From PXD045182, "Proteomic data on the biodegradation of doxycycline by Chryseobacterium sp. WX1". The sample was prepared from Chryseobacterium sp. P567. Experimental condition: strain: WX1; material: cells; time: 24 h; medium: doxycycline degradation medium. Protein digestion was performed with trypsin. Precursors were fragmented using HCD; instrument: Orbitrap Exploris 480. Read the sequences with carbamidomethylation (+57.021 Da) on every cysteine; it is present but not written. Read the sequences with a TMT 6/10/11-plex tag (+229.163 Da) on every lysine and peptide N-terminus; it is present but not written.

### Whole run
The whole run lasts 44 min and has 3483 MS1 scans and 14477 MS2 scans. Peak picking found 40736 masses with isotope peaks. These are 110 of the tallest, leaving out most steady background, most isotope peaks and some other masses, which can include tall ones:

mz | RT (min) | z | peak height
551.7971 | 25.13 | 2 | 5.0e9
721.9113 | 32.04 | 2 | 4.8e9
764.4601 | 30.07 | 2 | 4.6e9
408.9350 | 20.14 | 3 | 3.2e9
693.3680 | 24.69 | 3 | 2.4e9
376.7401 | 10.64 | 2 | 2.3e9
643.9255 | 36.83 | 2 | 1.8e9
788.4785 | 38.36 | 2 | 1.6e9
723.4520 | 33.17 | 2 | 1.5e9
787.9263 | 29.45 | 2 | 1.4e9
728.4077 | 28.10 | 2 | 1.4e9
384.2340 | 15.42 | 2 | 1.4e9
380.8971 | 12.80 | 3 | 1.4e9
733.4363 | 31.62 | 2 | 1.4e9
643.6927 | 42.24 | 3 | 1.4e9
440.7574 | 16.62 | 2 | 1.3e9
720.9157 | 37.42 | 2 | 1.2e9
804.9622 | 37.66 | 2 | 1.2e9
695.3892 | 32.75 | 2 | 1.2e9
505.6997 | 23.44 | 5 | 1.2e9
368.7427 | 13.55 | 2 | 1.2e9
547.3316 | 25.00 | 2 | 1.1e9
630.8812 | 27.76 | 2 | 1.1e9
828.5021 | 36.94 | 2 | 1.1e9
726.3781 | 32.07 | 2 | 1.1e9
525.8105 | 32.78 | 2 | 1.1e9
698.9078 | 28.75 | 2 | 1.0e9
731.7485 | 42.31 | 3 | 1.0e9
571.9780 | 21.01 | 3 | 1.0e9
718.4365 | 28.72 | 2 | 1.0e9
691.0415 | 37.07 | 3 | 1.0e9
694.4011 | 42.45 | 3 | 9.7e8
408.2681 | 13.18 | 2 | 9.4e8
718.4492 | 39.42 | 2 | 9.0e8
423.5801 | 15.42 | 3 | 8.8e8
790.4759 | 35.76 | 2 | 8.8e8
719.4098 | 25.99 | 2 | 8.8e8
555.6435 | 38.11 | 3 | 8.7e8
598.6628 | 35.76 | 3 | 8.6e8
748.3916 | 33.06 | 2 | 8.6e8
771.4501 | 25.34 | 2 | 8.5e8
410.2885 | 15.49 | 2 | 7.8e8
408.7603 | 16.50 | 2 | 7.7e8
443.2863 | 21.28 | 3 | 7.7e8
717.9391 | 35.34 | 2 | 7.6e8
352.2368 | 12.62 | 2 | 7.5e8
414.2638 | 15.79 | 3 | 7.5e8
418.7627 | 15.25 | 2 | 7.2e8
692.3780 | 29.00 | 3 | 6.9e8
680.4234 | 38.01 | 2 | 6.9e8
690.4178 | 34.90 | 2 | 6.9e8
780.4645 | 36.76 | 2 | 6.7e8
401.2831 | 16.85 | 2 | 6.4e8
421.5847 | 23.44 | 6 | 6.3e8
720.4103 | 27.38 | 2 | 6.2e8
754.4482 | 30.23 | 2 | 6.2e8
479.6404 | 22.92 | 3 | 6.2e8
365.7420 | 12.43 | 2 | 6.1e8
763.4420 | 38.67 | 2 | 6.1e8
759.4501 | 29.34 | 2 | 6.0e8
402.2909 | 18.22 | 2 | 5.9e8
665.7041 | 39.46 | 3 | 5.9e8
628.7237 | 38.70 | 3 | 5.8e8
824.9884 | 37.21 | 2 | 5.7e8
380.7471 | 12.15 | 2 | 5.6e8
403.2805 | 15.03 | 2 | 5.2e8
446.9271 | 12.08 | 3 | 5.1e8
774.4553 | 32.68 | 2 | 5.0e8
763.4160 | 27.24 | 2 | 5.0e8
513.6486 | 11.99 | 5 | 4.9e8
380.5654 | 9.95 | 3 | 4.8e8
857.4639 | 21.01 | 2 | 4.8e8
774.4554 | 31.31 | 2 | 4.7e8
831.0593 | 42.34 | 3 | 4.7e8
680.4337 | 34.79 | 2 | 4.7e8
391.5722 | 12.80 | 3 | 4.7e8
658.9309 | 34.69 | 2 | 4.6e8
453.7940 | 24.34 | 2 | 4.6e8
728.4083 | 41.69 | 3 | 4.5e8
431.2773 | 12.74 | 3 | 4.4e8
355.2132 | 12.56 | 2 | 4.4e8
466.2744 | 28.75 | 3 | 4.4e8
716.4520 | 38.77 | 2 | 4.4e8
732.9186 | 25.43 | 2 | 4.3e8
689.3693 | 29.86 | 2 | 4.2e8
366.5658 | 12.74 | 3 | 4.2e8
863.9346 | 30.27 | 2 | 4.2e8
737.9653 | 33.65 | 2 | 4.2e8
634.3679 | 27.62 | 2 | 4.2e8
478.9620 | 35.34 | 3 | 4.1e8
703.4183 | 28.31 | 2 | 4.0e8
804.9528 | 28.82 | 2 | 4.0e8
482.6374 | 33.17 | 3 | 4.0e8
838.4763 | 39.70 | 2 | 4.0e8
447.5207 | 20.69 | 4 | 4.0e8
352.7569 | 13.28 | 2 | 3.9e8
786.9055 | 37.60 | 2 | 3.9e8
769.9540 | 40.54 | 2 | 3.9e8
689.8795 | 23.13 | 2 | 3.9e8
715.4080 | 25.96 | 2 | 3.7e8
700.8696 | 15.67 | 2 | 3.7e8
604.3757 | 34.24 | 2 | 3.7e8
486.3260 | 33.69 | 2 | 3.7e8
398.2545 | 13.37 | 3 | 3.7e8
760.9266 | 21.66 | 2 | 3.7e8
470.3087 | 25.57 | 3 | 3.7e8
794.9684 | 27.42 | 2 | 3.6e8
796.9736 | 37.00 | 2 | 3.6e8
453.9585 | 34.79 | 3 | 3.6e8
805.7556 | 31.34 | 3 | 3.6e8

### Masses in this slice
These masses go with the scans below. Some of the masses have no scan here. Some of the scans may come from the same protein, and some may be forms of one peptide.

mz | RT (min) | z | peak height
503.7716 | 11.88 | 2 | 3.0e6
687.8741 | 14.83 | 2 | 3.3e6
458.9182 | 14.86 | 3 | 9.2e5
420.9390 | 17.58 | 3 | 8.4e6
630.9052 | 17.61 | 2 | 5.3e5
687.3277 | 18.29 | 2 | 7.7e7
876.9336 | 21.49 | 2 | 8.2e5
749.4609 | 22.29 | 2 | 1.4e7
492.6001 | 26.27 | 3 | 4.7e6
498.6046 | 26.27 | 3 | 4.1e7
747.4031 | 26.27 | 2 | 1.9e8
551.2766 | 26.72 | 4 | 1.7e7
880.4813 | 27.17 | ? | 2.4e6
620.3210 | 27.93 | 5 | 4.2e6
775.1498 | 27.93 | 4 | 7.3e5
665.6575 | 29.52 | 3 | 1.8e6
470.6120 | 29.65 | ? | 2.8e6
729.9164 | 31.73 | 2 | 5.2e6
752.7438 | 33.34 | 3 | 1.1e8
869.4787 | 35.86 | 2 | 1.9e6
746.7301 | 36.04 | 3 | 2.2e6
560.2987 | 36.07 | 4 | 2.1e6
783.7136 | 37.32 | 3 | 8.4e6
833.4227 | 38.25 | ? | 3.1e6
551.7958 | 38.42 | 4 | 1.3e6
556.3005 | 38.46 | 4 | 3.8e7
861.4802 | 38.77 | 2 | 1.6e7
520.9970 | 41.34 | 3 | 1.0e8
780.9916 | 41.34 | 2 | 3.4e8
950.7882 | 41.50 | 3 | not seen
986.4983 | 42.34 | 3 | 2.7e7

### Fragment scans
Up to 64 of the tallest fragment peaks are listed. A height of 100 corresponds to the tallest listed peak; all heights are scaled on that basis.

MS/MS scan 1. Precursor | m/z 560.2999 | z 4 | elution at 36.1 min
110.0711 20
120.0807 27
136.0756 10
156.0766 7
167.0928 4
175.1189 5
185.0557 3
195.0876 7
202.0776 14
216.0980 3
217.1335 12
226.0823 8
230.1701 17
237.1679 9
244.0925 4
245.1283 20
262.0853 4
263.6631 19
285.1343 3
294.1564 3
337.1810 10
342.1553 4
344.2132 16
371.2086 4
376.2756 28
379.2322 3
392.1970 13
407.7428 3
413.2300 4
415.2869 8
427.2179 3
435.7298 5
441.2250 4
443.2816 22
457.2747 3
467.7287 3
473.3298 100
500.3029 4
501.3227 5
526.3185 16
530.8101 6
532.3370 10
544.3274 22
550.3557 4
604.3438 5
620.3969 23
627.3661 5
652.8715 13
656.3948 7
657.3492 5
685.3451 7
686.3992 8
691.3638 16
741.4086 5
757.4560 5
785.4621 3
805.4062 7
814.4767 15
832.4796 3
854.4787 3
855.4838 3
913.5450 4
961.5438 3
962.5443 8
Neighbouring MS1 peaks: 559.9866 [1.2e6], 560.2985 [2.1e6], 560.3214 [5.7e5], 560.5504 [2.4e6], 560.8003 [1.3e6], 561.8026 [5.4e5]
Annotated peaks: 110.0711 (imm H); 120.0807 (imm F); 167.0928 (internal-GH-CO); 195.0876 (internal-GH); 216.0980 (internal-NE-CO); 217.1335 (internal-PF-CO); 226.0823 (internal-NE-H2O); 230.1701 (whole tag); 237.1679 (y2^2); 244.0925 (internal-NE); 245.1283 (internal-PF); 262.0853 (internal-M(+15.99)N); 285.1343 (internal-HF); 294.1564 (internal-VGH); 342.1553 (internal-GHF); 344.2132 (b1); 376.2756 (y1); 379.2322 (y4^2); 392.1970 (internal-PFF); 407.7428 (y5^2); 415.2869 (a2); 441.2250 (internal-FVGH); 443.2816 (b2); 457.2747 (y6^2); 473.3298 (y2); 526.3185 (b3-H2O); 530.8101 (y7^2); 544.3274 (b3); 604.3438 (y8^2); 620.3969 (y3); 627.3661 (b4-CH4SO); 652.8715 (y9^2); 685.3451 (internal-PFFVGH); 691.3638 (b4); 741.4086 (b5-CH4SO); 757.4560 (y4); 805.4062 (b5); 814.4767 (y5); 913.5450 (y6)
Candidates, best first:
1. NVTM(+15.99)NEPFFVGHFPK | confident

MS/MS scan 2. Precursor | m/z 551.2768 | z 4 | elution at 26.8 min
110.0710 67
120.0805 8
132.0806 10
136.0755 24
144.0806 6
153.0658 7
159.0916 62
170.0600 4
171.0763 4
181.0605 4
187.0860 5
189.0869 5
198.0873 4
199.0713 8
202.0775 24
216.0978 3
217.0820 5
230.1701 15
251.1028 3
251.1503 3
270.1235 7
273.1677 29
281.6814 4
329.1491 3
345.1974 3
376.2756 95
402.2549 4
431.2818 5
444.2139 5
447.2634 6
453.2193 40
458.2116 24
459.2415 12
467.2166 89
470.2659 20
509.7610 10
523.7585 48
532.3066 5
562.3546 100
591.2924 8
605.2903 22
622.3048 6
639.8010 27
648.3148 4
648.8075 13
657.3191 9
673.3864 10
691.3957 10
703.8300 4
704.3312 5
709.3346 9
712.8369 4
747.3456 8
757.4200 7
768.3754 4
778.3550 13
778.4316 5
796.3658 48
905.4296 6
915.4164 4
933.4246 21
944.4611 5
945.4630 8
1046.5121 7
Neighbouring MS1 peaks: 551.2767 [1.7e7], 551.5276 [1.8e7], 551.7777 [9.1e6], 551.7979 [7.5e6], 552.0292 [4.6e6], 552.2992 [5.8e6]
Annotated peaks: 110.0710 (imm H); 136.0755 (imm Y); 159.0916 (imm W); 189.0869 (internal-SE-CO); 198.0873 (internal-SQ-H2O); 199.0713 (internal-SE-H2O); 216.0978 (internal-SQ); 217.0820 (internal-SE); 230.1701 (whole tag); 251.1028 (internal-YS); 251.1503 (internal-HL); 273.1677 (y2-NH3^2); 281.6814 (y2^2); 345.1974 (b1); 376.2756 (y1); 458.2116 (b6-H2O^2); 459.2415 (b2); 467.2166 (b6^2); 523.7585 (b7^2); 562.3546 (y2); 605.2903 (b8^2); 622.3048 (b3); 639.8010 (b9-H2O^2); 648.8075 (b9^2); 673.3864 (y3-NH3); 709.3346 (b4); 768.3754 (a5); 778.3550 (b5-H2O); 796.3658 (b5); 905.4296 (a6); 915.4164 (b6-H2O); 933.4246 (b6); 1046.5121 (b7)
Candidates, best first:
1. DNYSSHLYSESQWK | confident

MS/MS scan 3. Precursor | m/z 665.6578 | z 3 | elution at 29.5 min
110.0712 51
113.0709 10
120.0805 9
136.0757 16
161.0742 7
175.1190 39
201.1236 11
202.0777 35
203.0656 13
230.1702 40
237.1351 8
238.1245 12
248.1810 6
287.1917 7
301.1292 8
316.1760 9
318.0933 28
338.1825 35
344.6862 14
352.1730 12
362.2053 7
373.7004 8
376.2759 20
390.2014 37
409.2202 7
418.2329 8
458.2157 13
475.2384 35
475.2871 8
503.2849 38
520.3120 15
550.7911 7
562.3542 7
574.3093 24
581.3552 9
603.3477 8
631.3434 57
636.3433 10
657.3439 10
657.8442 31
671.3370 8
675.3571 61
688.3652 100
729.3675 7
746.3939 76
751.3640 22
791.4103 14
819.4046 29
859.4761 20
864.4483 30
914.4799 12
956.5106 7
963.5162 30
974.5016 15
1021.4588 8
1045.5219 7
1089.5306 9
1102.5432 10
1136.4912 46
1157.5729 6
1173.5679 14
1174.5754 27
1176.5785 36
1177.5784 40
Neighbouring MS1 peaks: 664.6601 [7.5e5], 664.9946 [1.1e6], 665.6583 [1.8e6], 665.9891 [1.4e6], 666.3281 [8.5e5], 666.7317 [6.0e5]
Annotated peaks: 110.0712 (imm H); 136.0757 (imm Y); 175.1190 (y1); 201.1236 (internal-TV); 203.0656 (internal-SD); 230.1702 (whole tag); 237.1351 (internal-VH); 238.1245 (y3^2); 301.1292 (internal-HY); 318.0933 (internal-SDD); 338.1825 (y2); 362.2053 (a1); 373.7004 (y6^2); 390.2014 (b1); 409.2202 (internal-ATVH); 458.2157 (y3-NH3); 475.2384 (y3); 475.2871 (a2); 503.2849 (b2); 574.3093 (y4); 603.3477 (a3); 631.3434 (b3); 657.3439 (y5-H2O); 671.3370 (b4-NH3); 675.3571 (y5); 688.3652 (b4); 729.3675 (y6-NH3); 746.3939 (y6); 791.4103 (a5); 819.4046 (b5); 859.4761 (y7); 974.5016 (y8); 1021.4588 (b7); 1089.5306 (y9); 1136.4912 (b8)
Candidates, best first:
1. CLQGMSDDLATVHYR | confident

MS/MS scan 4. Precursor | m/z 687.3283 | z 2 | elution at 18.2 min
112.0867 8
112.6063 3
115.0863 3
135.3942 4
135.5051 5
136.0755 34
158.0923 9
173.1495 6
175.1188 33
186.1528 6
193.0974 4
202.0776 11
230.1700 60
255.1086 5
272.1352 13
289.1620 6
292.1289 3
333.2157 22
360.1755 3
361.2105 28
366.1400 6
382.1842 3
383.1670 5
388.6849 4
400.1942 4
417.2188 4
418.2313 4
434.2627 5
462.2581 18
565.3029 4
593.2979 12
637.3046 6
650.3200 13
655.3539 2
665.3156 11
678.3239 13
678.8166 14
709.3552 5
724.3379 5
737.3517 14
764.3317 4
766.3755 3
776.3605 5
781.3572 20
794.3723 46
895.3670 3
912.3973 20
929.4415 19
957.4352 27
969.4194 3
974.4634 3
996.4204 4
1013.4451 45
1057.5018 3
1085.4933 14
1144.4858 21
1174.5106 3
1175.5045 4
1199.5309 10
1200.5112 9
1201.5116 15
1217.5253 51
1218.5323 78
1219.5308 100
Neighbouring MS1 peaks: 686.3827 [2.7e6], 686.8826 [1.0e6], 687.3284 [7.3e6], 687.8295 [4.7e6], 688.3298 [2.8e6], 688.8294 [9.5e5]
Annotated peaks: 112.0867 (imm R-NH3); 136.0755 (imm Y); 158.0923 (y1-NH3); 175.1188 (y1); 230.1700 (whole tag); 272.1352 (y2-NH3); 289.1620 (y2); 292.1289 (internal-YQ); 333.2157 (a1); 361.2105 (b1); 400.1942 (y3-NH3); 417.2188 (y3); 434.2627 (a2); 462.2581 (b2); 565.3029 (a3); 593.2979 (b3); 637.3046 (y5); 650.3200 (b4); 678.3239 (prec-H2O^2); 678.8166 (prec-NH3^2); 709.3552 (a5); 724.3379 (y6); 737.3517 (b5); 764.3317 (y7-NH3); 766.3755 (a6); 776.3605 (b6-H2O); 781.3572 (y7); 794.3723 (b6); 895.3670 (y8-NH3); 912.3973 (y8); 929.4415 (a7); 957.4352 (b7); 996.4204 (y9-NH3); 1013.4451 (y9); 1057.5018 (a8); 1085.4933 (b8); 1199.5309 (b9)
Candidates, best first:
1. MTMGSGYQNR | confident

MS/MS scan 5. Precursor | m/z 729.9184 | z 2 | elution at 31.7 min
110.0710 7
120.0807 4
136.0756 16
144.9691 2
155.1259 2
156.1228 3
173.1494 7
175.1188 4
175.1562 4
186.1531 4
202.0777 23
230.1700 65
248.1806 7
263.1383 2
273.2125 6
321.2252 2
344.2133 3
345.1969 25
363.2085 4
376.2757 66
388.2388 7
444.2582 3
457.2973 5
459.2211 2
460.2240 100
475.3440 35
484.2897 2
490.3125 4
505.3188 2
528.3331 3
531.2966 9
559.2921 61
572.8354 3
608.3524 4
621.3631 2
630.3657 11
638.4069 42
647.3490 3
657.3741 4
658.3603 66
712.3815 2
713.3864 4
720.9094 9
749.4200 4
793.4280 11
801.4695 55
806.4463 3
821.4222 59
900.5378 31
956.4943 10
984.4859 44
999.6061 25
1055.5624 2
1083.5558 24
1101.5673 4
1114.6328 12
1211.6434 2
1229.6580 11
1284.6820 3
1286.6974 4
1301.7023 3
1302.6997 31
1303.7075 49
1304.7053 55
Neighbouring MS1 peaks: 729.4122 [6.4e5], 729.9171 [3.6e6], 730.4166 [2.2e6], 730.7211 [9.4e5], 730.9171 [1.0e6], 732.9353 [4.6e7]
Annotated peaks: 136.0756 (imm Y); 230.1700 (whole tag); 263.1383 (internal-VY); 345.1969 (b1); 376.2757 (y1); 460.2240 (b2); 475.3440 (y2); 531.2966 (a3); 559.2921 (b3); 630.3657 (a4); 638.4069 (y3); 658.3603 (b4); 720.9094 (prec-H2O^2); 793.4280 (a5); 801.4695 (y4); 821.4222 (b5); 900.5378 (y5); 956.4943 (a6); 984.4859 (b6); 999.6061 (y6); 1055.5624 (a7); 1083.5558 (b7); 1114.6328 (y7)
Candidates, best first:
1. N(+0.98)DVVYYVK | confident

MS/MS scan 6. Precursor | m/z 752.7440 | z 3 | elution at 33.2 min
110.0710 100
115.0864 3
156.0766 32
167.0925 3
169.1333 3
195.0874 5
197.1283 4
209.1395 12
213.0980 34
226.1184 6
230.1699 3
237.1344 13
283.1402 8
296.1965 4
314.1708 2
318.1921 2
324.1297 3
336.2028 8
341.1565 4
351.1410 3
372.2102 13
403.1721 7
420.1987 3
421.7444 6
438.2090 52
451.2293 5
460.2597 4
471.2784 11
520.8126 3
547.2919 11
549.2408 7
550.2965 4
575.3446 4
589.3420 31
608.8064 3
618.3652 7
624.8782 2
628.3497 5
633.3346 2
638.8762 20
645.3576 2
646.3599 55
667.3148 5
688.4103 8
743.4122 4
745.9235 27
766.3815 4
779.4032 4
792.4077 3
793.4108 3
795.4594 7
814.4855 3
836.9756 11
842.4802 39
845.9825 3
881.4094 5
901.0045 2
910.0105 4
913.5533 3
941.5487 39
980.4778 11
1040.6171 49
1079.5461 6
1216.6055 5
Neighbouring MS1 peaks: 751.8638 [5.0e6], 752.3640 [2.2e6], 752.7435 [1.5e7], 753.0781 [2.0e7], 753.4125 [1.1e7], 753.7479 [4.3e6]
Annotated peaks: 110.0710 (imm H); 156.0766 (y1); 169.1333 (internal-VP-CO); 195.0874 (y2-H2O); 197.1283 (internal-VP); 209.1395 (internal-VH-CO); 213.0980 (y2); 226.1184 (internal-QP); 230.1699 (whole tag); 237.1344 (internal-VH); 283.1402 (internal-PQG); 296.1965 (internal-VPV); 314.1708 (internal-VVD); 324.1297 (y3-NH3); 336.2028 (internal-VVH); 341.1565 (y3); 420.1987 (y4-H2O); 438.2090 (y4); 451.2293 (internal-HVVD); 460.2597 (b2); 547.2919 (b3); 549.2408 (y5-NH3); 589.3420 (b9^2); 608.8064 (y11^2); 618.3652 (a4); 628.3497 (b4-H2O); 638.8762 (b10^2); 646.3599 (b4); 667.3148 (y6); 688.4103 (b11^2); 743.4122 (b5); 745.9235 (b12^2); 766.3815 (y7); 795.4594 (b13^2); 814.4855 (a6); 836.9756 (b14-H2O^2); 842.4802 (b6); 845.9825 (b14^2); 881.4094 (y8); 901.0045 (b15-H2O^2); 910.0105 (b15^2); 913.5533 (a7); 941.5487 (b7); 980.4778 (y9); 1040.6171 (b8); 1079.5461 (y10); 1216.6055 (y11)
Candidates, best first:
1. TESVPVVVHVVDVTQPQGH | confident

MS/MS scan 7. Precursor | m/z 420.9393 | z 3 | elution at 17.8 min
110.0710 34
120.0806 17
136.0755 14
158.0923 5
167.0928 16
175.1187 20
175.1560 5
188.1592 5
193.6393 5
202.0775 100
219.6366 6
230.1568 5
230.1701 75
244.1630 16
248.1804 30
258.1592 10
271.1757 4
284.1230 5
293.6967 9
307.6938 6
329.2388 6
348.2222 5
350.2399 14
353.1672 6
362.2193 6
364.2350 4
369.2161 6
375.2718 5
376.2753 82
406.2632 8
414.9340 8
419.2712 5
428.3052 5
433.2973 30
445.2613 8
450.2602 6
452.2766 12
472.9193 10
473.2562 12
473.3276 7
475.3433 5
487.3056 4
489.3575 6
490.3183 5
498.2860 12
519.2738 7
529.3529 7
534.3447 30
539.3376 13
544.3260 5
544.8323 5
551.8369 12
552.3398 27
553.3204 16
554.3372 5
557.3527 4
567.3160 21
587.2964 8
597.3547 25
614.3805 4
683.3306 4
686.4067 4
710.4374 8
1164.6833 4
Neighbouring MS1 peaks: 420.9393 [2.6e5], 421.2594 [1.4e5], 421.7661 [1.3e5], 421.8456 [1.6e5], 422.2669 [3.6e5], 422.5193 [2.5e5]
Annotated peaks: 193.6393 (b1^2); 230.1701 (whole tag); 258.1592 (b2^2); 307.6938 (b3^2); 364.2350 (b4^2); 376.2753 (y1); 414.9340 (prec-H2O^3); 433.2973 (y2); 498.2860 (b2-NH3); 534.3447 (y3); 597.3547 (b3-NH3); 614.3805 (b3); 710.4374 (b4-NH3)
Candidates, best first:
1. REVLTGK | confident

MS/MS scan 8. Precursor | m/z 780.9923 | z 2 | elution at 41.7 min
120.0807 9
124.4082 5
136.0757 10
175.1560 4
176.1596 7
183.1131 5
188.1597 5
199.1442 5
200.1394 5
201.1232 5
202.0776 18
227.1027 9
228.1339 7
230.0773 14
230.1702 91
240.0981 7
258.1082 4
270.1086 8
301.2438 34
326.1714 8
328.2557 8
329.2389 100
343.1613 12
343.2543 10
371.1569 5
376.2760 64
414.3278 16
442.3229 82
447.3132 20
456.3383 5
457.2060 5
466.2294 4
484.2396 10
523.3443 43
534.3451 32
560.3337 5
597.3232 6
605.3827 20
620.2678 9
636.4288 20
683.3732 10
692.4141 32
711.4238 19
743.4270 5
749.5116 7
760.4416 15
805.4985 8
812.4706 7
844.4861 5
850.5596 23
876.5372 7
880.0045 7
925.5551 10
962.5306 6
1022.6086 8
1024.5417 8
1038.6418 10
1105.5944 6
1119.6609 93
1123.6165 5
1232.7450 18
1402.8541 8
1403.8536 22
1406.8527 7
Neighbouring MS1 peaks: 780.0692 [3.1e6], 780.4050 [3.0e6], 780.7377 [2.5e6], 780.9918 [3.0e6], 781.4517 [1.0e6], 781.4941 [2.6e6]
Annotated peaks: 120.0807 (imm F); 230.1702 (whole tag); 270.1086 (internal-PGD); 301.2438 (a1); 329.2389 (b1); 371.1569 (internal-PGDT); 376.2760 (y1); 414.3278 (a2); 442.3229 (b2); 484.2396 (internal-PGDTL); 523.3443 (y2); 560.3337 (y8^2); 597.3232 (internal-PGDTLI); 636.4288 (y3); 711.4238 (b5); 749.5116 (y4); 812.4706 (b6); 850.5596 (y5); 925.5551 (b7); 1022.6086 (y7); 1038.6418 (b8); 1119.6609 (y8); 1232.7450 (y9)
Candidates, best first:
1. VIPGDTLIFK | confident

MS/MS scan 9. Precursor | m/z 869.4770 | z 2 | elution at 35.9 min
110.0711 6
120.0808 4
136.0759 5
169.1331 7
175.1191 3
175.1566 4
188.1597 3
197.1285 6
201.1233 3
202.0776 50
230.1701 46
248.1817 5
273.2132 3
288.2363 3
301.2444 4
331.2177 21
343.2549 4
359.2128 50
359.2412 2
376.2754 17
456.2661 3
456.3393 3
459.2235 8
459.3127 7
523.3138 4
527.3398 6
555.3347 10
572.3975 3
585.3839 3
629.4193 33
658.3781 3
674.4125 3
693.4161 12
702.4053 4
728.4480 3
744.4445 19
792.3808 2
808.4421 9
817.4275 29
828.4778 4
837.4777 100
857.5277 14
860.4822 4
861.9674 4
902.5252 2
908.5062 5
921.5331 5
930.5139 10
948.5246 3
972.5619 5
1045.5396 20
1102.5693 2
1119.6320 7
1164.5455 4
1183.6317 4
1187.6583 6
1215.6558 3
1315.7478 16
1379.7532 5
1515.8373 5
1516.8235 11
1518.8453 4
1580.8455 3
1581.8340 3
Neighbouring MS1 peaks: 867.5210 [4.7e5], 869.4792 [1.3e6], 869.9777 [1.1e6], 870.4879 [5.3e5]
Annotated peaks: 120.0808 (imm F); 230.1701 (whole tag); 331.2177 (a1); 359.2128 (b1); 376.2754 (y1); 456.2661 (b2); 459.2235 (internal-PVFD); 459.3127 (y2-CH4SO); 523.3138 (y2); 527.3398 (a3); 555.3347 (b3); 572.3975 (y3-CH4SO); 629.4193 (y4-CH4SO); 674.4125 (a4); 693.4161 (y4); 702.4053 (b4); 744.4445 (y5-CH4SO); 808.4421 (y5); 817.4275 (b5); 837.4777 (prec-CH4SO^2); 857.5277 (y6-CH4SO); 860.4822 (prec-H2O^2); 902.5252 (a6); 921.5331 (y6); 930.5139 (b6); 972.5619 (y7-CH4SO); 1045.5396 (b7); 1102.5693 (b8); 1119.6320 (y8-CH4SO); 1183.6317 (y8); 1187.6583 (a9); 1215.6558 (b9); 1315.7478 (y10-CH4SO); 1379.7532 (y10)
Candidates, best first:
1. EPVFDIN(+0.98)GIM(+15.99)K | confident

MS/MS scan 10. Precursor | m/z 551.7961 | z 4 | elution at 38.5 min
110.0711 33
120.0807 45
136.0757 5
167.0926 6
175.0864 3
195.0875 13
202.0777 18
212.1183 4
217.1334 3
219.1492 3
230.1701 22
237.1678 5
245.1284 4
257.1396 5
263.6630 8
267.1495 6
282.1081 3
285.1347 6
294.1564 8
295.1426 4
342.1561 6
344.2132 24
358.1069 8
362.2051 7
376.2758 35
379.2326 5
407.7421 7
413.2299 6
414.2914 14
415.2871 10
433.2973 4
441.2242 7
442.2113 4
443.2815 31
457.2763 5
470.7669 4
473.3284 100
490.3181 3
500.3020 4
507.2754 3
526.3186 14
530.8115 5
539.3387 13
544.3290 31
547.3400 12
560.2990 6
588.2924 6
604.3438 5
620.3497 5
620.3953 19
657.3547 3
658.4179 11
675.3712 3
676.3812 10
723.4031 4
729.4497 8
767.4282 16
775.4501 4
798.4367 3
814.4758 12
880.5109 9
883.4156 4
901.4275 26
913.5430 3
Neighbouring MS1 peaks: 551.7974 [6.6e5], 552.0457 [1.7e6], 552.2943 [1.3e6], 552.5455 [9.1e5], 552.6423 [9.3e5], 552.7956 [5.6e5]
Annotated peaks: no ion series assigned
Candidates, best first: unknown

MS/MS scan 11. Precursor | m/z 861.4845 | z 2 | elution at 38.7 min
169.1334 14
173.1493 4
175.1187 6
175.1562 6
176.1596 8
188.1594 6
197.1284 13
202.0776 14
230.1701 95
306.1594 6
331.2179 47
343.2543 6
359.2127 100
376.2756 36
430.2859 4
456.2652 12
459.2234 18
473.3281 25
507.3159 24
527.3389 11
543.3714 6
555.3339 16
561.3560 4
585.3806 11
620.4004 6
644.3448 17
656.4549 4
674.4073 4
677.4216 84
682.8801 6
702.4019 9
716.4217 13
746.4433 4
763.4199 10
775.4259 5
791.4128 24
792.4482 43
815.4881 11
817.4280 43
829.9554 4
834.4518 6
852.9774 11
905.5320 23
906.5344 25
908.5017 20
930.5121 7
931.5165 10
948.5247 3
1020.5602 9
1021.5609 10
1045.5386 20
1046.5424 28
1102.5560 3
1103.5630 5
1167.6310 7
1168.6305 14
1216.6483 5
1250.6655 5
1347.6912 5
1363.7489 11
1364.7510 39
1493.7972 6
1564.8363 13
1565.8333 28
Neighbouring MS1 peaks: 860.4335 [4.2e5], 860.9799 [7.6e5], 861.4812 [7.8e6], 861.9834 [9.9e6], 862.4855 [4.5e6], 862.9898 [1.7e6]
Relative to scan 9, this peptide measures about 15.98 Da lighter. The peaks in common include scan 9's b2, b3, b4, b5, b6, b7, b8 and y1. Shifted by that mass: that scan's y2 to 507.3159, y4 to 677.4216, y5 to 792.4482, y6 to 905.5320, y8 to 1167.6310.
Annotated peaks: 169.1334 (internal-PV-CO); 197.1284 (internal-PV); 230.1701 (whole tag); 331.2179 (a1); 359.2127 (b1); 376.2756 (y1); 456.2652 (b2); 459.2234 (internal-PVFD); 507.3159 (y2); 527.3389 (a3); 555.3339 (b3); 620.4004 (y3); 674.4073 (a4); 677.4216 (y4); 702.4019 (b4); 775.4259 (y5-NH3); 792.4482 (y5); 817.4280 (b5); 905.5320 (y6); 906.5344 (y6 iso1); 930.5121 (b6); 1020.5602 (y7); 1021.5609 (y7 iso1); 1045.5386 (b7); 1102.5560 (b8); 1167.6310 (y8); 1363.7489 (y10)
Candidates, best first:
1. EPVFDIN(+0.98)GIMK | confident

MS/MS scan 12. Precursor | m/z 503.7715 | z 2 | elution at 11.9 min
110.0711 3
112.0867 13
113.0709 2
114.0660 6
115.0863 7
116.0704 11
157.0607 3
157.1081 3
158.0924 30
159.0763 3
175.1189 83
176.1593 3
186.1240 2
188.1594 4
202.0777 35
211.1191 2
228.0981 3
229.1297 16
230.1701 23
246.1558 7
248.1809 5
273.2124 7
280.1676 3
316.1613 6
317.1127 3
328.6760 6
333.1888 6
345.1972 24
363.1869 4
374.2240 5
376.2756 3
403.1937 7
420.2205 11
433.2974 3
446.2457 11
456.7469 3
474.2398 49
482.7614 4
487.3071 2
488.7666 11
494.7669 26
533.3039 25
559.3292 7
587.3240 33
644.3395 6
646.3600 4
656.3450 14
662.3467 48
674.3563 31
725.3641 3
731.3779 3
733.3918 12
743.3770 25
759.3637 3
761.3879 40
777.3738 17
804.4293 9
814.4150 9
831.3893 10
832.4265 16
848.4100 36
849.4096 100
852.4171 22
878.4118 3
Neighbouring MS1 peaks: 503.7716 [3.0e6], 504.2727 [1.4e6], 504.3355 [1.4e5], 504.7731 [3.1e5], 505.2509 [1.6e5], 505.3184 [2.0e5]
Annotated peaks: 112.0867 (imm R-NH3); 157.1081 (y1-H2O); 158.0924 (y1-NH3); 159.0763 (internal-SA); 175.1189 (y1); 229.1297 (y2-NH3); 230.1701 (whole tag); 246.1558 (y2); 316.1613 (y3-NH3); 333.1888 (y3); 345.1972 (b1); 403.1937 (y4-NH3); 420.2205 (y4); 446.2457 (a2); 474.2398 (b2); 494.7669 (prec-H2O^2); 533.3039 (y5); 559.3292 (a3); 587.3240 (b3); 644.3395 (y6-H2O); 646.3600 (a4); 656.3450 (b4-H2O); 662.3467 (y6); 674.3563 (b4); 733.3918 (a5); 743.3770 (b5-H2O); 761.3879 (b5); 804.4293 (a6); 814.4150 (b6-H2O); 832.4265 (b6)
Candidates, best first:
1. DEISSAR | confident

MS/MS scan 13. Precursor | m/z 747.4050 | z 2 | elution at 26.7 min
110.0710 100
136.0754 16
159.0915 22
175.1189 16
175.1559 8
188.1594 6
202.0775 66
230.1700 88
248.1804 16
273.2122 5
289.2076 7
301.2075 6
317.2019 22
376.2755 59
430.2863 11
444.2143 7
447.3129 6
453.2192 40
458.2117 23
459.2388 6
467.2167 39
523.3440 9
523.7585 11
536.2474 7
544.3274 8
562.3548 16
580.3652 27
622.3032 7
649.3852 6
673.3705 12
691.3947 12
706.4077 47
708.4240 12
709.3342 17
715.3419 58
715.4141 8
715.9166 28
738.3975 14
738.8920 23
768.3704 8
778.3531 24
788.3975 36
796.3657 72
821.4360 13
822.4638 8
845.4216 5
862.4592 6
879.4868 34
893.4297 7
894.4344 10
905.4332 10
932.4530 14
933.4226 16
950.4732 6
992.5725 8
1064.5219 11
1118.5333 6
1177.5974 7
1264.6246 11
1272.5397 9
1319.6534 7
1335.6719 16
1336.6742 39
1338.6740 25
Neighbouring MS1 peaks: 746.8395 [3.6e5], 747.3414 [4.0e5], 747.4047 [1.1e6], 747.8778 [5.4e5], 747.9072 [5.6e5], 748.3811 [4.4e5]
Annotated peaks: 159.0915 (imm W); 230.1700 (whole tag); 289.2076 (a1); 317.2019 (b1); 376.2755 (y1); 430.2863 (b2); 523.7585 (y7-H2O^2); 544.3274 (b3); 562.3548 (y2); 649.3852 (y3); 673.3705 (b4); 706.4077 (y4); 738.3975 (prec-H2O^2); 738.8920 (prec-NH3^2); 788.3975 (b5); 821.4360 (y5); 845.4216 (b6); 932.4530 (b7); 950.4732 (y6); 1064.5219 (y7); 1118.5333 (b8); 1177.5974 (y8)
Candidates, best first:
1. SLNEDGSWK | confident

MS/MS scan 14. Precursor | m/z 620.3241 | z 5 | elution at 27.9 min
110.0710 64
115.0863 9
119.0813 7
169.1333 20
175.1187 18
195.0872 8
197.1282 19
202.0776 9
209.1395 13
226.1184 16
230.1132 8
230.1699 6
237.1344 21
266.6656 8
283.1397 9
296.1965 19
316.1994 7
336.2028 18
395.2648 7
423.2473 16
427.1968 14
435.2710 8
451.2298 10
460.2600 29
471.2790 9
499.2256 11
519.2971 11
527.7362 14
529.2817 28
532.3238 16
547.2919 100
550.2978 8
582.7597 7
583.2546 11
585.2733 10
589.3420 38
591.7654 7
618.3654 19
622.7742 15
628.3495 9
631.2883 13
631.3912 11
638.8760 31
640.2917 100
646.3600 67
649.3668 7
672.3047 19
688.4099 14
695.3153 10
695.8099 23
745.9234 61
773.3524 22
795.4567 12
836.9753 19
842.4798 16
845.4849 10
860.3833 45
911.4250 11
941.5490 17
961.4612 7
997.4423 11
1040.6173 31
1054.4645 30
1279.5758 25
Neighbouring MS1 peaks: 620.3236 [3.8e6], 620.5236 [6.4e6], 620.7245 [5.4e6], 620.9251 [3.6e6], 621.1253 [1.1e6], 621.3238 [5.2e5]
Relative to scan 6, this peptide measures about 841.37 Da heavier. Shared peaks include that scan's b6, b7, b8, b9^2, b10^2, b11^2, b12^2 and b13^2. Shifted by that mass: scan 6's y1 to 997.4423 (y9 here), y2 to 1054.4645 (y10 here), y4 to 1279.5758 (y12 here).
Annotated peaks: 110.0710 (imm H); 169.1333 (internal-VP-CO); 175.1187 (y1); 195.0872 (internal-GH); 197.1282 (internal-VP); 209.1395 (internal-VH-CO); 226.1184 (internal-QP); 230.1132 (internal-TQ); 230.1699 (whole tag); 237.1344 (internal-VH); 283.1397 (internal-PQG); 296.1965 (internal-VPV); 336.2028 (internal-VVH); 395.2648 (internal-VPVV); 427.1968 (y12^3); 435.2710 (internal-VVVH); 451.2298 (internal-HVVD); 460.2600 (b2); 499.2256 (y9^2); 519.2971 (a3); 527.7362 (y10^2); 529.2817 (b3-H2O); 532.3238 (internal-PVVVH); 547.2919 (b3); 582.7597 (y11-H2O^2); 583.2546 (y11-NH3^2); 585.2733 (y5); 589.3420 (b9^2); 591.7654 (y11^2); 618.3654 (a4); 628.3495 (b4-H2O); 631.2883 (y12-H2O^2); 631.3912 (internal-PVVVHV); 638.8760 (b10^2); 640.2917 (y12^2); 646.3600 (b4); 672.3047 (y6); 688.4099 (b11^2); 695.3153 (y13-H2O^2); 695.8099 (y13-NH3^2); 745.9234 (b12^2); 773.3524 (y7); 795.4567 (b13^2); 836.9753 (b14-H2O^2); 842.4798 (b6); 860.3833 (y8); 911.4250 (y17^2); 941.5490 (b7); 997.4423 (y9); 1040.6173 (b8); 1054.4645 (y10); 1279.5758 (y12)
Candidates, best first:
1. TESVPVVVHVVDVTQPQGHSTSGSHER | confident

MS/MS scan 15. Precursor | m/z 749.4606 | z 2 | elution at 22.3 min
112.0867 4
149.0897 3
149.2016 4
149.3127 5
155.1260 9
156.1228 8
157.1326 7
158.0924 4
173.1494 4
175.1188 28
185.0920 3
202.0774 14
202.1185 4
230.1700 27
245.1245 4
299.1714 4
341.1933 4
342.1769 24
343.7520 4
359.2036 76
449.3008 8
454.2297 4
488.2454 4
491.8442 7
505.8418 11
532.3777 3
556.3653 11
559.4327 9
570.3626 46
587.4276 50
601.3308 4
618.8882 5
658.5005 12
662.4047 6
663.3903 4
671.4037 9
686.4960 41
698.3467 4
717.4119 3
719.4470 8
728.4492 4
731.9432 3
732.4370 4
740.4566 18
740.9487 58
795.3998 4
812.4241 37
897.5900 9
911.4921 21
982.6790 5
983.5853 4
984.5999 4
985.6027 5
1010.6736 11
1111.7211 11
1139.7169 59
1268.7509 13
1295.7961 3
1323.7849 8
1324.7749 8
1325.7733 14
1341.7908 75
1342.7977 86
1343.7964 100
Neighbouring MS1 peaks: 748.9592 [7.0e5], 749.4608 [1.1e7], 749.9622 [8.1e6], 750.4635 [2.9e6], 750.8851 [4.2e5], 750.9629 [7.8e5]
Annotated peaks: 112.0867 (imm R-NH3); 158.0924 (y1-NH3); 175.1188 (y1); 185.0920 (internal-PS); 230.1700 (whole tag); 245.1245 (y2-NH3); 341.1933 (y3-H2O); 342.1769 (y3-NH3); 359.2036 (y3); 449.3008 (b4^2); 454.2297 (internal-PNLE); 488.2454 (y4); 505.8418 (b5^2); 559.4327 (a1); 570.3626 (b6^2); 587.4276 (b1); 601.3308 (y5); 618.8882 (b7^2); 658.5005 (a2); 662.4047 (b8^2); 686.4960 (b2); 698.3467 (y6-NH3); 740.4566 (prec-H2O^2); 740.9487 (prec-NH3^2); 795.3998 (y7-NH3); 812.4241 (y7); 897.5900 (b4); 911.4921 (y8); 982.6790 (a5); 1010.6736 (b5); 1111.7211 (a6); 1139.7169 (b6)
Candidates, best first:
1. KVPNLEPSR | confident

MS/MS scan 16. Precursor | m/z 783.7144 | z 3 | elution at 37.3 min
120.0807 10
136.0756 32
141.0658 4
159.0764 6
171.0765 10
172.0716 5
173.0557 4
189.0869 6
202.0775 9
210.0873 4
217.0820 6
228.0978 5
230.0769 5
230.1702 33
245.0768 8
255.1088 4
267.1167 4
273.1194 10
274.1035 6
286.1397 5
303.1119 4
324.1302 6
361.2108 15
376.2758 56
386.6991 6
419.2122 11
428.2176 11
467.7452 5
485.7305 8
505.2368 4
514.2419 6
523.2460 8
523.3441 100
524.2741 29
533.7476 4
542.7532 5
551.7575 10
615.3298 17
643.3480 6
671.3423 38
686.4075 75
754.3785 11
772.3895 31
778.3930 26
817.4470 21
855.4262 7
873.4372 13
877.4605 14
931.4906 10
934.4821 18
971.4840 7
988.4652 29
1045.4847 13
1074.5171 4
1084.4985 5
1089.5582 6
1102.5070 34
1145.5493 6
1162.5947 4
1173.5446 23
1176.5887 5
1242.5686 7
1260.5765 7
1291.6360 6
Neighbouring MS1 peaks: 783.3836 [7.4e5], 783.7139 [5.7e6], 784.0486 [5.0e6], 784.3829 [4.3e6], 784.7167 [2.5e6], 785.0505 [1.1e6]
Annotated peaks: 120.0807 (imm F); 136.0756 (imm Y); 141.0658 (internal-AS-H2O); 159.0764 (internal-AS); 171.0765 (internal-ST-H2O); 172.0716 (internal-GN); 173.0557 (internal-N(+0.98)G); 189.0869 (internal-ST); 217.0820 (internal-TN(+0.98)); 230.0769 (internal-N(+0.98)GG); 230.1702 (whole tag); 255.1088 (internal-TGN-H2O); 273.1194 (internal-TGN); 274.1035 (internal-TN(+0.98)G); 303.1119 (internal-GNM); 361.2108 (b1); 376.2758 (y1); 523.3441 (y2); 524.2741 (b2); 643.3480 (a3); 671.3423 (b3); 686.4075 (y3); 754.3785 (b4-H2O); 772.3895 (b4); 817.4470 (y4); 855.4262 (b5-H2O); 873.4372 (b5); 931.4906 (y5); 971.4840 (y6-NH3); 988.4652 (b6); 1045.4847 (b7); 1074.5171 (a8); 1084.4985 (b8-H2O); 1089.5582 (y7); 1102.5070 (b8); 1145.5493 (a9); 1173.5446 (b9); 1176.5887 (y8); 1242.5686 (b10-H2O); 1260.5765 (b10)
Candidates, best first:
1. MYFTTN(+0.98)GGASTGNMYFK | confident

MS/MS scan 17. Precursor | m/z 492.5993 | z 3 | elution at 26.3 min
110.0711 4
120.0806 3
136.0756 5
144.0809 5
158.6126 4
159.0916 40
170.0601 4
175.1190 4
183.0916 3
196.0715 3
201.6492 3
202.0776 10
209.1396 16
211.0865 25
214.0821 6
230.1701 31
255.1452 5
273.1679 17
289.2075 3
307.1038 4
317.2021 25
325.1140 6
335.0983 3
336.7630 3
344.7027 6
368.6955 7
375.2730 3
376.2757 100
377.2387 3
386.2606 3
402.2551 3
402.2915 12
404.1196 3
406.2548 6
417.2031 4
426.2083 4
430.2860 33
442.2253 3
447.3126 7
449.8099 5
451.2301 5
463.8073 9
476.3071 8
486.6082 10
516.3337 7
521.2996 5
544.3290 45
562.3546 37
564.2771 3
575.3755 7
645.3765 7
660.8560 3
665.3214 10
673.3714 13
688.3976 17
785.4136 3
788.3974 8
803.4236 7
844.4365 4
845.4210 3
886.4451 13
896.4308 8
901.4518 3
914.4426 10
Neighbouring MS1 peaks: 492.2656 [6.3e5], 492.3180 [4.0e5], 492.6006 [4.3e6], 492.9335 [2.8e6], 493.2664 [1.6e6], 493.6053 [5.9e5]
Relative to scan 13, this peptide measures about 18.02 Da lighter. Shared peaks include that scan's b1, b2, b3, b4, b5, b6, y1 and y2. Moved by the same mass: scan 13's b7 to 914.4426, y4 to 688.3976, y5 to 803.4236.
Annotated peaks: 159.0916 (imm W); 230.1701 (whole tag); 273.1679 (y2-NH3^2); 289.2075 (a1); 317.2021 (b1); 344.7027 (y4^2); 376.2757 (y1); 402.2915 (a2); 430.2860 (b2); 516.3337 (a3); 544.3290 (b3); 562.3546 (y2); 645.3765 (a4); 673.3714 (b4); 688.3976 (y4); 785.4136 (y5-H2O); 788.3974 (b5); 803.4236 (y5); 845.4210 (b6); 886.4451 (a7); 896.4308 (b7-H2O); 914.4426 (b7)
Candidates, best first:
1. SLNEDGS(-18.01)WK | probable

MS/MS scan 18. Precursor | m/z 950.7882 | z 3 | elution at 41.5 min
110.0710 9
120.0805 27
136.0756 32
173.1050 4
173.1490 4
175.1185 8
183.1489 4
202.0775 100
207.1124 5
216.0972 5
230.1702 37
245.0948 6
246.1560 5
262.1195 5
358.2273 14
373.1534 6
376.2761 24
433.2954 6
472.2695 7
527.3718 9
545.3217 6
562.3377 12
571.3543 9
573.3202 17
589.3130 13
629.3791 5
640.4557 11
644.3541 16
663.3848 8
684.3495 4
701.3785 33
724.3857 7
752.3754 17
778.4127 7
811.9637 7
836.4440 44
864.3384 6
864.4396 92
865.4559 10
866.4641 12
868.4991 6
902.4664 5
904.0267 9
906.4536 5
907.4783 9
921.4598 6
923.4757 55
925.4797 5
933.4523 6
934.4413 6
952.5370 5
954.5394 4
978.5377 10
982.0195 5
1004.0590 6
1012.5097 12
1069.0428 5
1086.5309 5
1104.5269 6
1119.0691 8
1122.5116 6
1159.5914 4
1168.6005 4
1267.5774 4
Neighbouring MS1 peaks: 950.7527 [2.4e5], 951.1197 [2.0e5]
Annotated peaks: 120.0805 (imm F); 136.0756 (imm Y); 230.1702 (whole tag); 376.2761 (y1); 562.3377 (y3); 629.3791 (b4); 663.3848 (y4); 778.4127 (y5); 902.4664 (b7); 907.4783 (y6-H2O); 925.4797 (y6); 1012.5097 (y7); 1086.5309 (b9-H2O); 1104.5269 (b9); 1159.5914 (y8)
Candidates, best first:
1. TIANGTDDSYFNYFSFDTGEK | confident

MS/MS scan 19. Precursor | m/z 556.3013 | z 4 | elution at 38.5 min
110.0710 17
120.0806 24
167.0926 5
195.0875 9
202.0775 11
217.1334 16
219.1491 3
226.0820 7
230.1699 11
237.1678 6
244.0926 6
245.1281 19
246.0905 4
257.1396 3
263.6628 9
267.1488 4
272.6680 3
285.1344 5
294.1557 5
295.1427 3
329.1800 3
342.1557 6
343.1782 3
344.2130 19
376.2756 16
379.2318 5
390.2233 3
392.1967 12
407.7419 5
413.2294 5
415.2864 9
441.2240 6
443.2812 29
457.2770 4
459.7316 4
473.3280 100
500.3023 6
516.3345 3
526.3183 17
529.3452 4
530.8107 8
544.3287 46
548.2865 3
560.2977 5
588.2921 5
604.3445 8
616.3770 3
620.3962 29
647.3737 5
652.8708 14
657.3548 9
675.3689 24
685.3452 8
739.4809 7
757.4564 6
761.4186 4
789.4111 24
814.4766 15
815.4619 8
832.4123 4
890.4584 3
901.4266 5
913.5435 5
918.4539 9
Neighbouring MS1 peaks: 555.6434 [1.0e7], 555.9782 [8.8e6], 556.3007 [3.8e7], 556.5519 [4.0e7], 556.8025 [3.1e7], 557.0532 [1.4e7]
Relative to scan 1, this peptide measures about 15.99 Da lighter. The peaks in common include scan 1's y4^2, y5, y5^2, y6, y6^2, y7^2, y8^2 and y9^2. Shifted by that mass: that scan's b4 to 675.3689, b5 to 789.4111.
Annotated peaks: 110.0710 (imm H); 120.0806 (imm F); 167.0926 (internal-GH-CO); 195.0875 (internal-GH); 217.1334 (internal-PF-CO); 226.0820 (internal-NE-H2O); 230.1699 (whole tag); 237.1678 (y2^2); 244.0926 (internal-NE); 245.1281 (internal-PF); 246.0905 (internal-MN); 257.1396 (internal-HF-CO); 267.1488 (internal-FF-CO); 285.1344 (internal-HF); 294.1557 (internal-VGH); 295.1427 (internal-FF); 342.1557 (internal-GHF); 344.2130 (b1); 376.2756 (y1); 379.2318 (y4^2); 392.1967 (internal-PFF); 407.7419 (y5^2); 415.2864 (a2); 441.2240 (internal-FVGH); 443.2812 (b2); 457.2770 (y6^2); 473.3280 (y2); 516.3345 (a3); 526.3183 (b3-H2O); 530.8107 (y7^2); 544.3287 (b3); 548.2865 (internal-PFFVG); 604.3445 (y8^2); 620.3962 (y3); 647.3737 (a4); 652.8708 (y9^2); 657.3548 (b4-H2O); 675.3689 (b4); 685.3452 (internal-PFFVGH); 757.4564 (y4); 761.4186 (a5); 789.4111 (b5); 814.4766 (y5); 890.4584 (y13^2); 901.4266 (b6-NH3); 913.5435 (y6); 918.4539 (b6)
Candidates, best first:
1. NVTMNEPFFVGHFPK | confident

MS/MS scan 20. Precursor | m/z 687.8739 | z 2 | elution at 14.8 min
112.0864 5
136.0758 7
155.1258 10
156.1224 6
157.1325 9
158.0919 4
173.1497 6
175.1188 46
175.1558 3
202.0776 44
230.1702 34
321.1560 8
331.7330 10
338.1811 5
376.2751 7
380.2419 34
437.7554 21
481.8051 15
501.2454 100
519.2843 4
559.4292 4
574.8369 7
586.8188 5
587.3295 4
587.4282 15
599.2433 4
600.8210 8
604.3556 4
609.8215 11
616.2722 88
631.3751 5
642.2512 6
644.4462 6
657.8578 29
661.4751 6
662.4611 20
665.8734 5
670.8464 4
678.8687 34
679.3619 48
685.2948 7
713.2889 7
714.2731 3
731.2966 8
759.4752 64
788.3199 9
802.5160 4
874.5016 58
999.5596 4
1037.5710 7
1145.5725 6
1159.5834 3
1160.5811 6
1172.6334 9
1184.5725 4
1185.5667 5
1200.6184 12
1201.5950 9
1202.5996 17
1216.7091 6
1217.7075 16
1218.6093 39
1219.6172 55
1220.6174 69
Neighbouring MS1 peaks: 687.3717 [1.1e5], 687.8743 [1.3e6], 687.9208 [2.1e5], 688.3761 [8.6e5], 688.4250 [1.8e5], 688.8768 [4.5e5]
Annotated peaks: 112.0864 (imm R-NH3); 136.0758 (imm Y); 158.0919 (y1-NH3); 175.1188 (y1); 230.1702 (whole tag); 321.1560 (y2-NH3); 338.1811 (y2); 437.7554 (b4^2); 501.2454 (y3); 519.2843 (b5^2); 559.4292 (a1); 587.4282 (b1); 599.2433 (y4-NH3); 600.8210 (b6^2); 616.2722 (y4); 644.4462 (b2); 678.8687 (prec-H2O^2); 679.3619 (prec-NH3^2); 713.2889 (y5-H2O); 714.2731 (y5-NH3); 731.2966 (y5); 759.4752 (b3); 788.3199 (y6); 874.5016 (b4); 1037.5710 (b5); 1172.6334 (a6); 1200.6184 (b6)
Candidates, best first:
1. KGN(+0.98)DYYR | confident

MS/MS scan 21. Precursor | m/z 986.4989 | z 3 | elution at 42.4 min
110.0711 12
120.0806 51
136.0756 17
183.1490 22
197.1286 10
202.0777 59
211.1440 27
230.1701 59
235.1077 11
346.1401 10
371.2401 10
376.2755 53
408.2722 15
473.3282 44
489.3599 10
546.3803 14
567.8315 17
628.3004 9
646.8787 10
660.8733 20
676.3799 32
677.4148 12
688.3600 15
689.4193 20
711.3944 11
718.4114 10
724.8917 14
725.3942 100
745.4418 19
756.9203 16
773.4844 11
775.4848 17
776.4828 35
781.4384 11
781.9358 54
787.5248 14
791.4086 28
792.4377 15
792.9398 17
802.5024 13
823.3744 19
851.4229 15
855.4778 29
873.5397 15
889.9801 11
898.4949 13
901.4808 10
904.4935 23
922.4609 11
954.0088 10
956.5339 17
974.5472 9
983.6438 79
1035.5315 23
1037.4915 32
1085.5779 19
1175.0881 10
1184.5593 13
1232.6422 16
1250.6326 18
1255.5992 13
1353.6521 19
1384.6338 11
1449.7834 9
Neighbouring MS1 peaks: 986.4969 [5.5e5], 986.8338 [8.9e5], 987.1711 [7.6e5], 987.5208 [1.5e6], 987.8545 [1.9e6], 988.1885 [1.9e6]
Annotated peaks: 120.0806 (imm F); 136.0756 (imm Y); 230.1701 (whole tag); 689.4193 (b4); 802.5024 (b5); 873.5397 (b6); 1353.6521 (y11)
Candidates, best first:
1. VFVNLADGNMVSQPANTWDIAFYR | possible

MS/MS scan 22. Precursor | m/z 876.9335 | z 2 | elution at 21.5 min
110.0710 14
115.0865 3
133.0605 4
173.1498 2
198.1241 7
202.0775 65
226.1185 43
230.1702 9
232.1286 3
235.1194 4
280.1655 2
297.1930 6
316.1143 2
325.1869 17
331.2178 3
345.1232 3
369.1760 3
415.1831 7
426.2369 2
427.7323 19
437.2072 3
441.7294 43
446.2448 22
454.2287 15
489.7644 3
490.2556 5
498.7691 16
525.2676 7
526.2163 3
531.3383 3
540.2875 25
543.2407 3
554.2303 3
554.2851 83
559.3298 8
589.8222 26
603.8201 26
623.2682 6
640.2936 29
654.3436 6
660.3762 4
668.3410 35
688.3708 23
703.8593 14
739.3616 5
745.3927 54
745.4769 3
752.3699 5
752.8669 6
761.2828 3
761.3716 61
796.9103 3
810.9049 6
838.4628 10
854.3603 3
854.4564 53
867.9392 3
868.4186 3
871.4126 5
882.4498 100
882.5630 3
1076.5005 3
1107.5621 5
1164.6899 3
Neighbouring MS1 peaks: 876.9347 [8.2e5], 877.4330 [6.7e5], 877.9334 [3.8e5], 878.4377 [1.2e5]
Annotated peaks: 110.0710 (imm H); 133.0605 (y1); 198.1241 (internal-PQ-CO); 226.1185 (internal-PQ); 230.1702 (whole tag); 232.1286 (y2); 235.1194 (internal-HP); 316.1143 (internal-EAD); 325.1869 (internal-PQV); 331.2178 (b1); 415.1831 (internal-DLEG); 446.2448 (b2); 454.2287 (internal-PQVE); 490.2556 (b7^2); 525.2676 (internal-PQVEA); 531.3383 (a3); 554.2851 (b8^2); 559.3298 (b3); 603.8201 (b9^2); 640.2936 (internal-PQVEAD); 660.3762 (a4); 668.3410 (b10^2); 688.3708 (b4); 703.8593 (b11^2); 745.3927 (b5); 752.3699 (b12-H2O^2); 752.8669 (b12-H2O^2 iso1); 761.3716 (b12^2); 810.9049 (b13^2); 854.4564 (a6); 868.4186 (prec-NH3^2); 871.4126 (y8); 882.4498 (b6); 1107.5621 (b8)
Candidates, best first:
1. TDLEGHPQVEADVN | confident

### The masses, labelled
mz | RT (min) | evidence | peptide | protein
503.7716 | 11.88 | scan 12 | DEISSAR | fabZ
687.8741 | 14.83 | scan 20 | KGN(+0.98)DYYR | T9SS type A sorting domain-containing protein (A0A411DLN1)
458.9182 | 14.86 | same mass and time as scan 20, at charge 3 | KGN(+0.98)DYYR | T9SS type A sorting domain-containing protein (A0A411DLN1)
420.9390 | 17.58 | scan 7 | REVLTGK | Transketolase (A0A411DMD5)
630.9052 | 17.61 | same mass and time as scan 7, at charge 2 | REVLTGK | Transketolase (A0A411DMD5)
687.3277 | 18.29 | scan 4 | MTMGSGYQNR | T9SS type A sorting domain-containing protein (A0A411DLN1)
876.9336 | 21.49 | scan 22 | TDLEGHPQVEADVN | fabZ
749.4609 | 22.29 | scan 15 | KVPNLEPSR | T9SS type A sorting domain-containing protein (A0A411DLN1)
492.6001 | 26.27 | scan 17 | SLNEDGS(-18.01)WK | a variant or close relative of Transketolase (A0A411DMD5)
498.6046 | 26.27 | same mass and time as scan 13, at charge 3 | SLNEDGSWK | a variant or close relative of Transketolase (A0A411DMD5)
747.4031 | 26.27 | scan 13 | SLNEDGSWK | a variant or close relative of Transketolase (A0A411DMD5)
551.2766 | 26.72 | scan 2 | DNYSSHLYSESQWK | Transketolase (A0A411DMD5) (or a close relative)
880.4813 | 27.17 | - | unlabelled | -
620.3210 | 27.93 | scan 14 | TESVPVVVHVVDVTQPQGHSTSGSHER | Transketolase (A0A411DMD5)
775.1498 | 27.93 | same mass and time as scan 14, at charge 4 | TESVPVVVHVVDVTQPQGHSTSGSHER | Transketolase (A0A411DMD5)
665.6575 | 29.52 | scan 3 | CLQGMSDDLATVHYR | Transketolase (A0A411DMD5)
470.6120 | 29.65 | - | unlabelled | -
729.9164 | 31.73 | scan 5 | N(+0.98)DVVYYVK | T9SS type A sorting domain-containing protein (A0A411DLN1)
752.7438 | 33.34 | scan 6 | TESVPVVVHVVDVTQPQGH | Transketolase (A0A411DMD5)
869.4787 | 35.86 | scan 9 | EPVFDIN(+0.98)GIM(+15.99)K | fabZ
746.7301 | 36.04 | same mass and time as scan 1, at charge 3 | NVTM(+15.99)NEPFFVGHFPK | fabZ
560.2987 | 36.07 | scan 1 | NVTM(+15.99)NEPFFVGHFPK | fabZ
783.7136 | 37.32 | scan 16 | MYFTTN(+0.98)GGASTGNMYFK | T9SS type A sorting domain-containing protein (A0A411DLN1)
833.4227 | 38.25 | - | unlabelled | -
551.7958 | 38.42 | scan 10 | unlabelled | -
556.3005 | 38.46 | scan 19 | NVTMNEPFFVGHFPK | fabZ
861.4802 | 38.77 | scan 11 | EPVFDIN(+0.98)GIMK | fabZ
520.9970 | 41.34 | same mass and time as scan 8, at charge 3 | VIPGDTLIFK | fabZ
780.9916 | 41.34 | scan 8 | VIPGDTLIFK | fabZ
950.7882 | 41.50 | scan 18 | TIANGTDDSYFNYFSFDTGEK | T9SS type A sorting domain-containing protein (A0A411DLN1)
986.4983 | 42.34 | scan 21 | VFVNLADGNMVSQPANTWDIAFYR (uncertain) | T9SS type A sorting domain-containing protein (A0A411DLN1), if the peptide is right

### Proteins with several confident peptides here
- Scans 1, 8, 9, 11, 12, 19 and 22: 5 peptides of Multifunctional fusion protein (fabZ, A0A411DJN2, Chryseobacterium indologenes). These scans cover residues 43-56, 183-189, 318-328, 355-369 and 416-425 of its 465 residues.
- Scans 2, 3, 6, 7, 13, 14 and 17: 6 peptides of Transketolase (EU348_10100, A0A411DMD5, Chryseobacterium indologenes) or of its close relatives.
- Scans 4, 5, 15, 16, 18 and 20: 6 peptides of T9SS type A sorting domain-containing protein (EU348_08870, A0A411DLN1, Chryseobacterium indologenes). These scans cover residues 33-42, 196-224 and 297-328 of its 430 residues. Scan 21 may belong here too.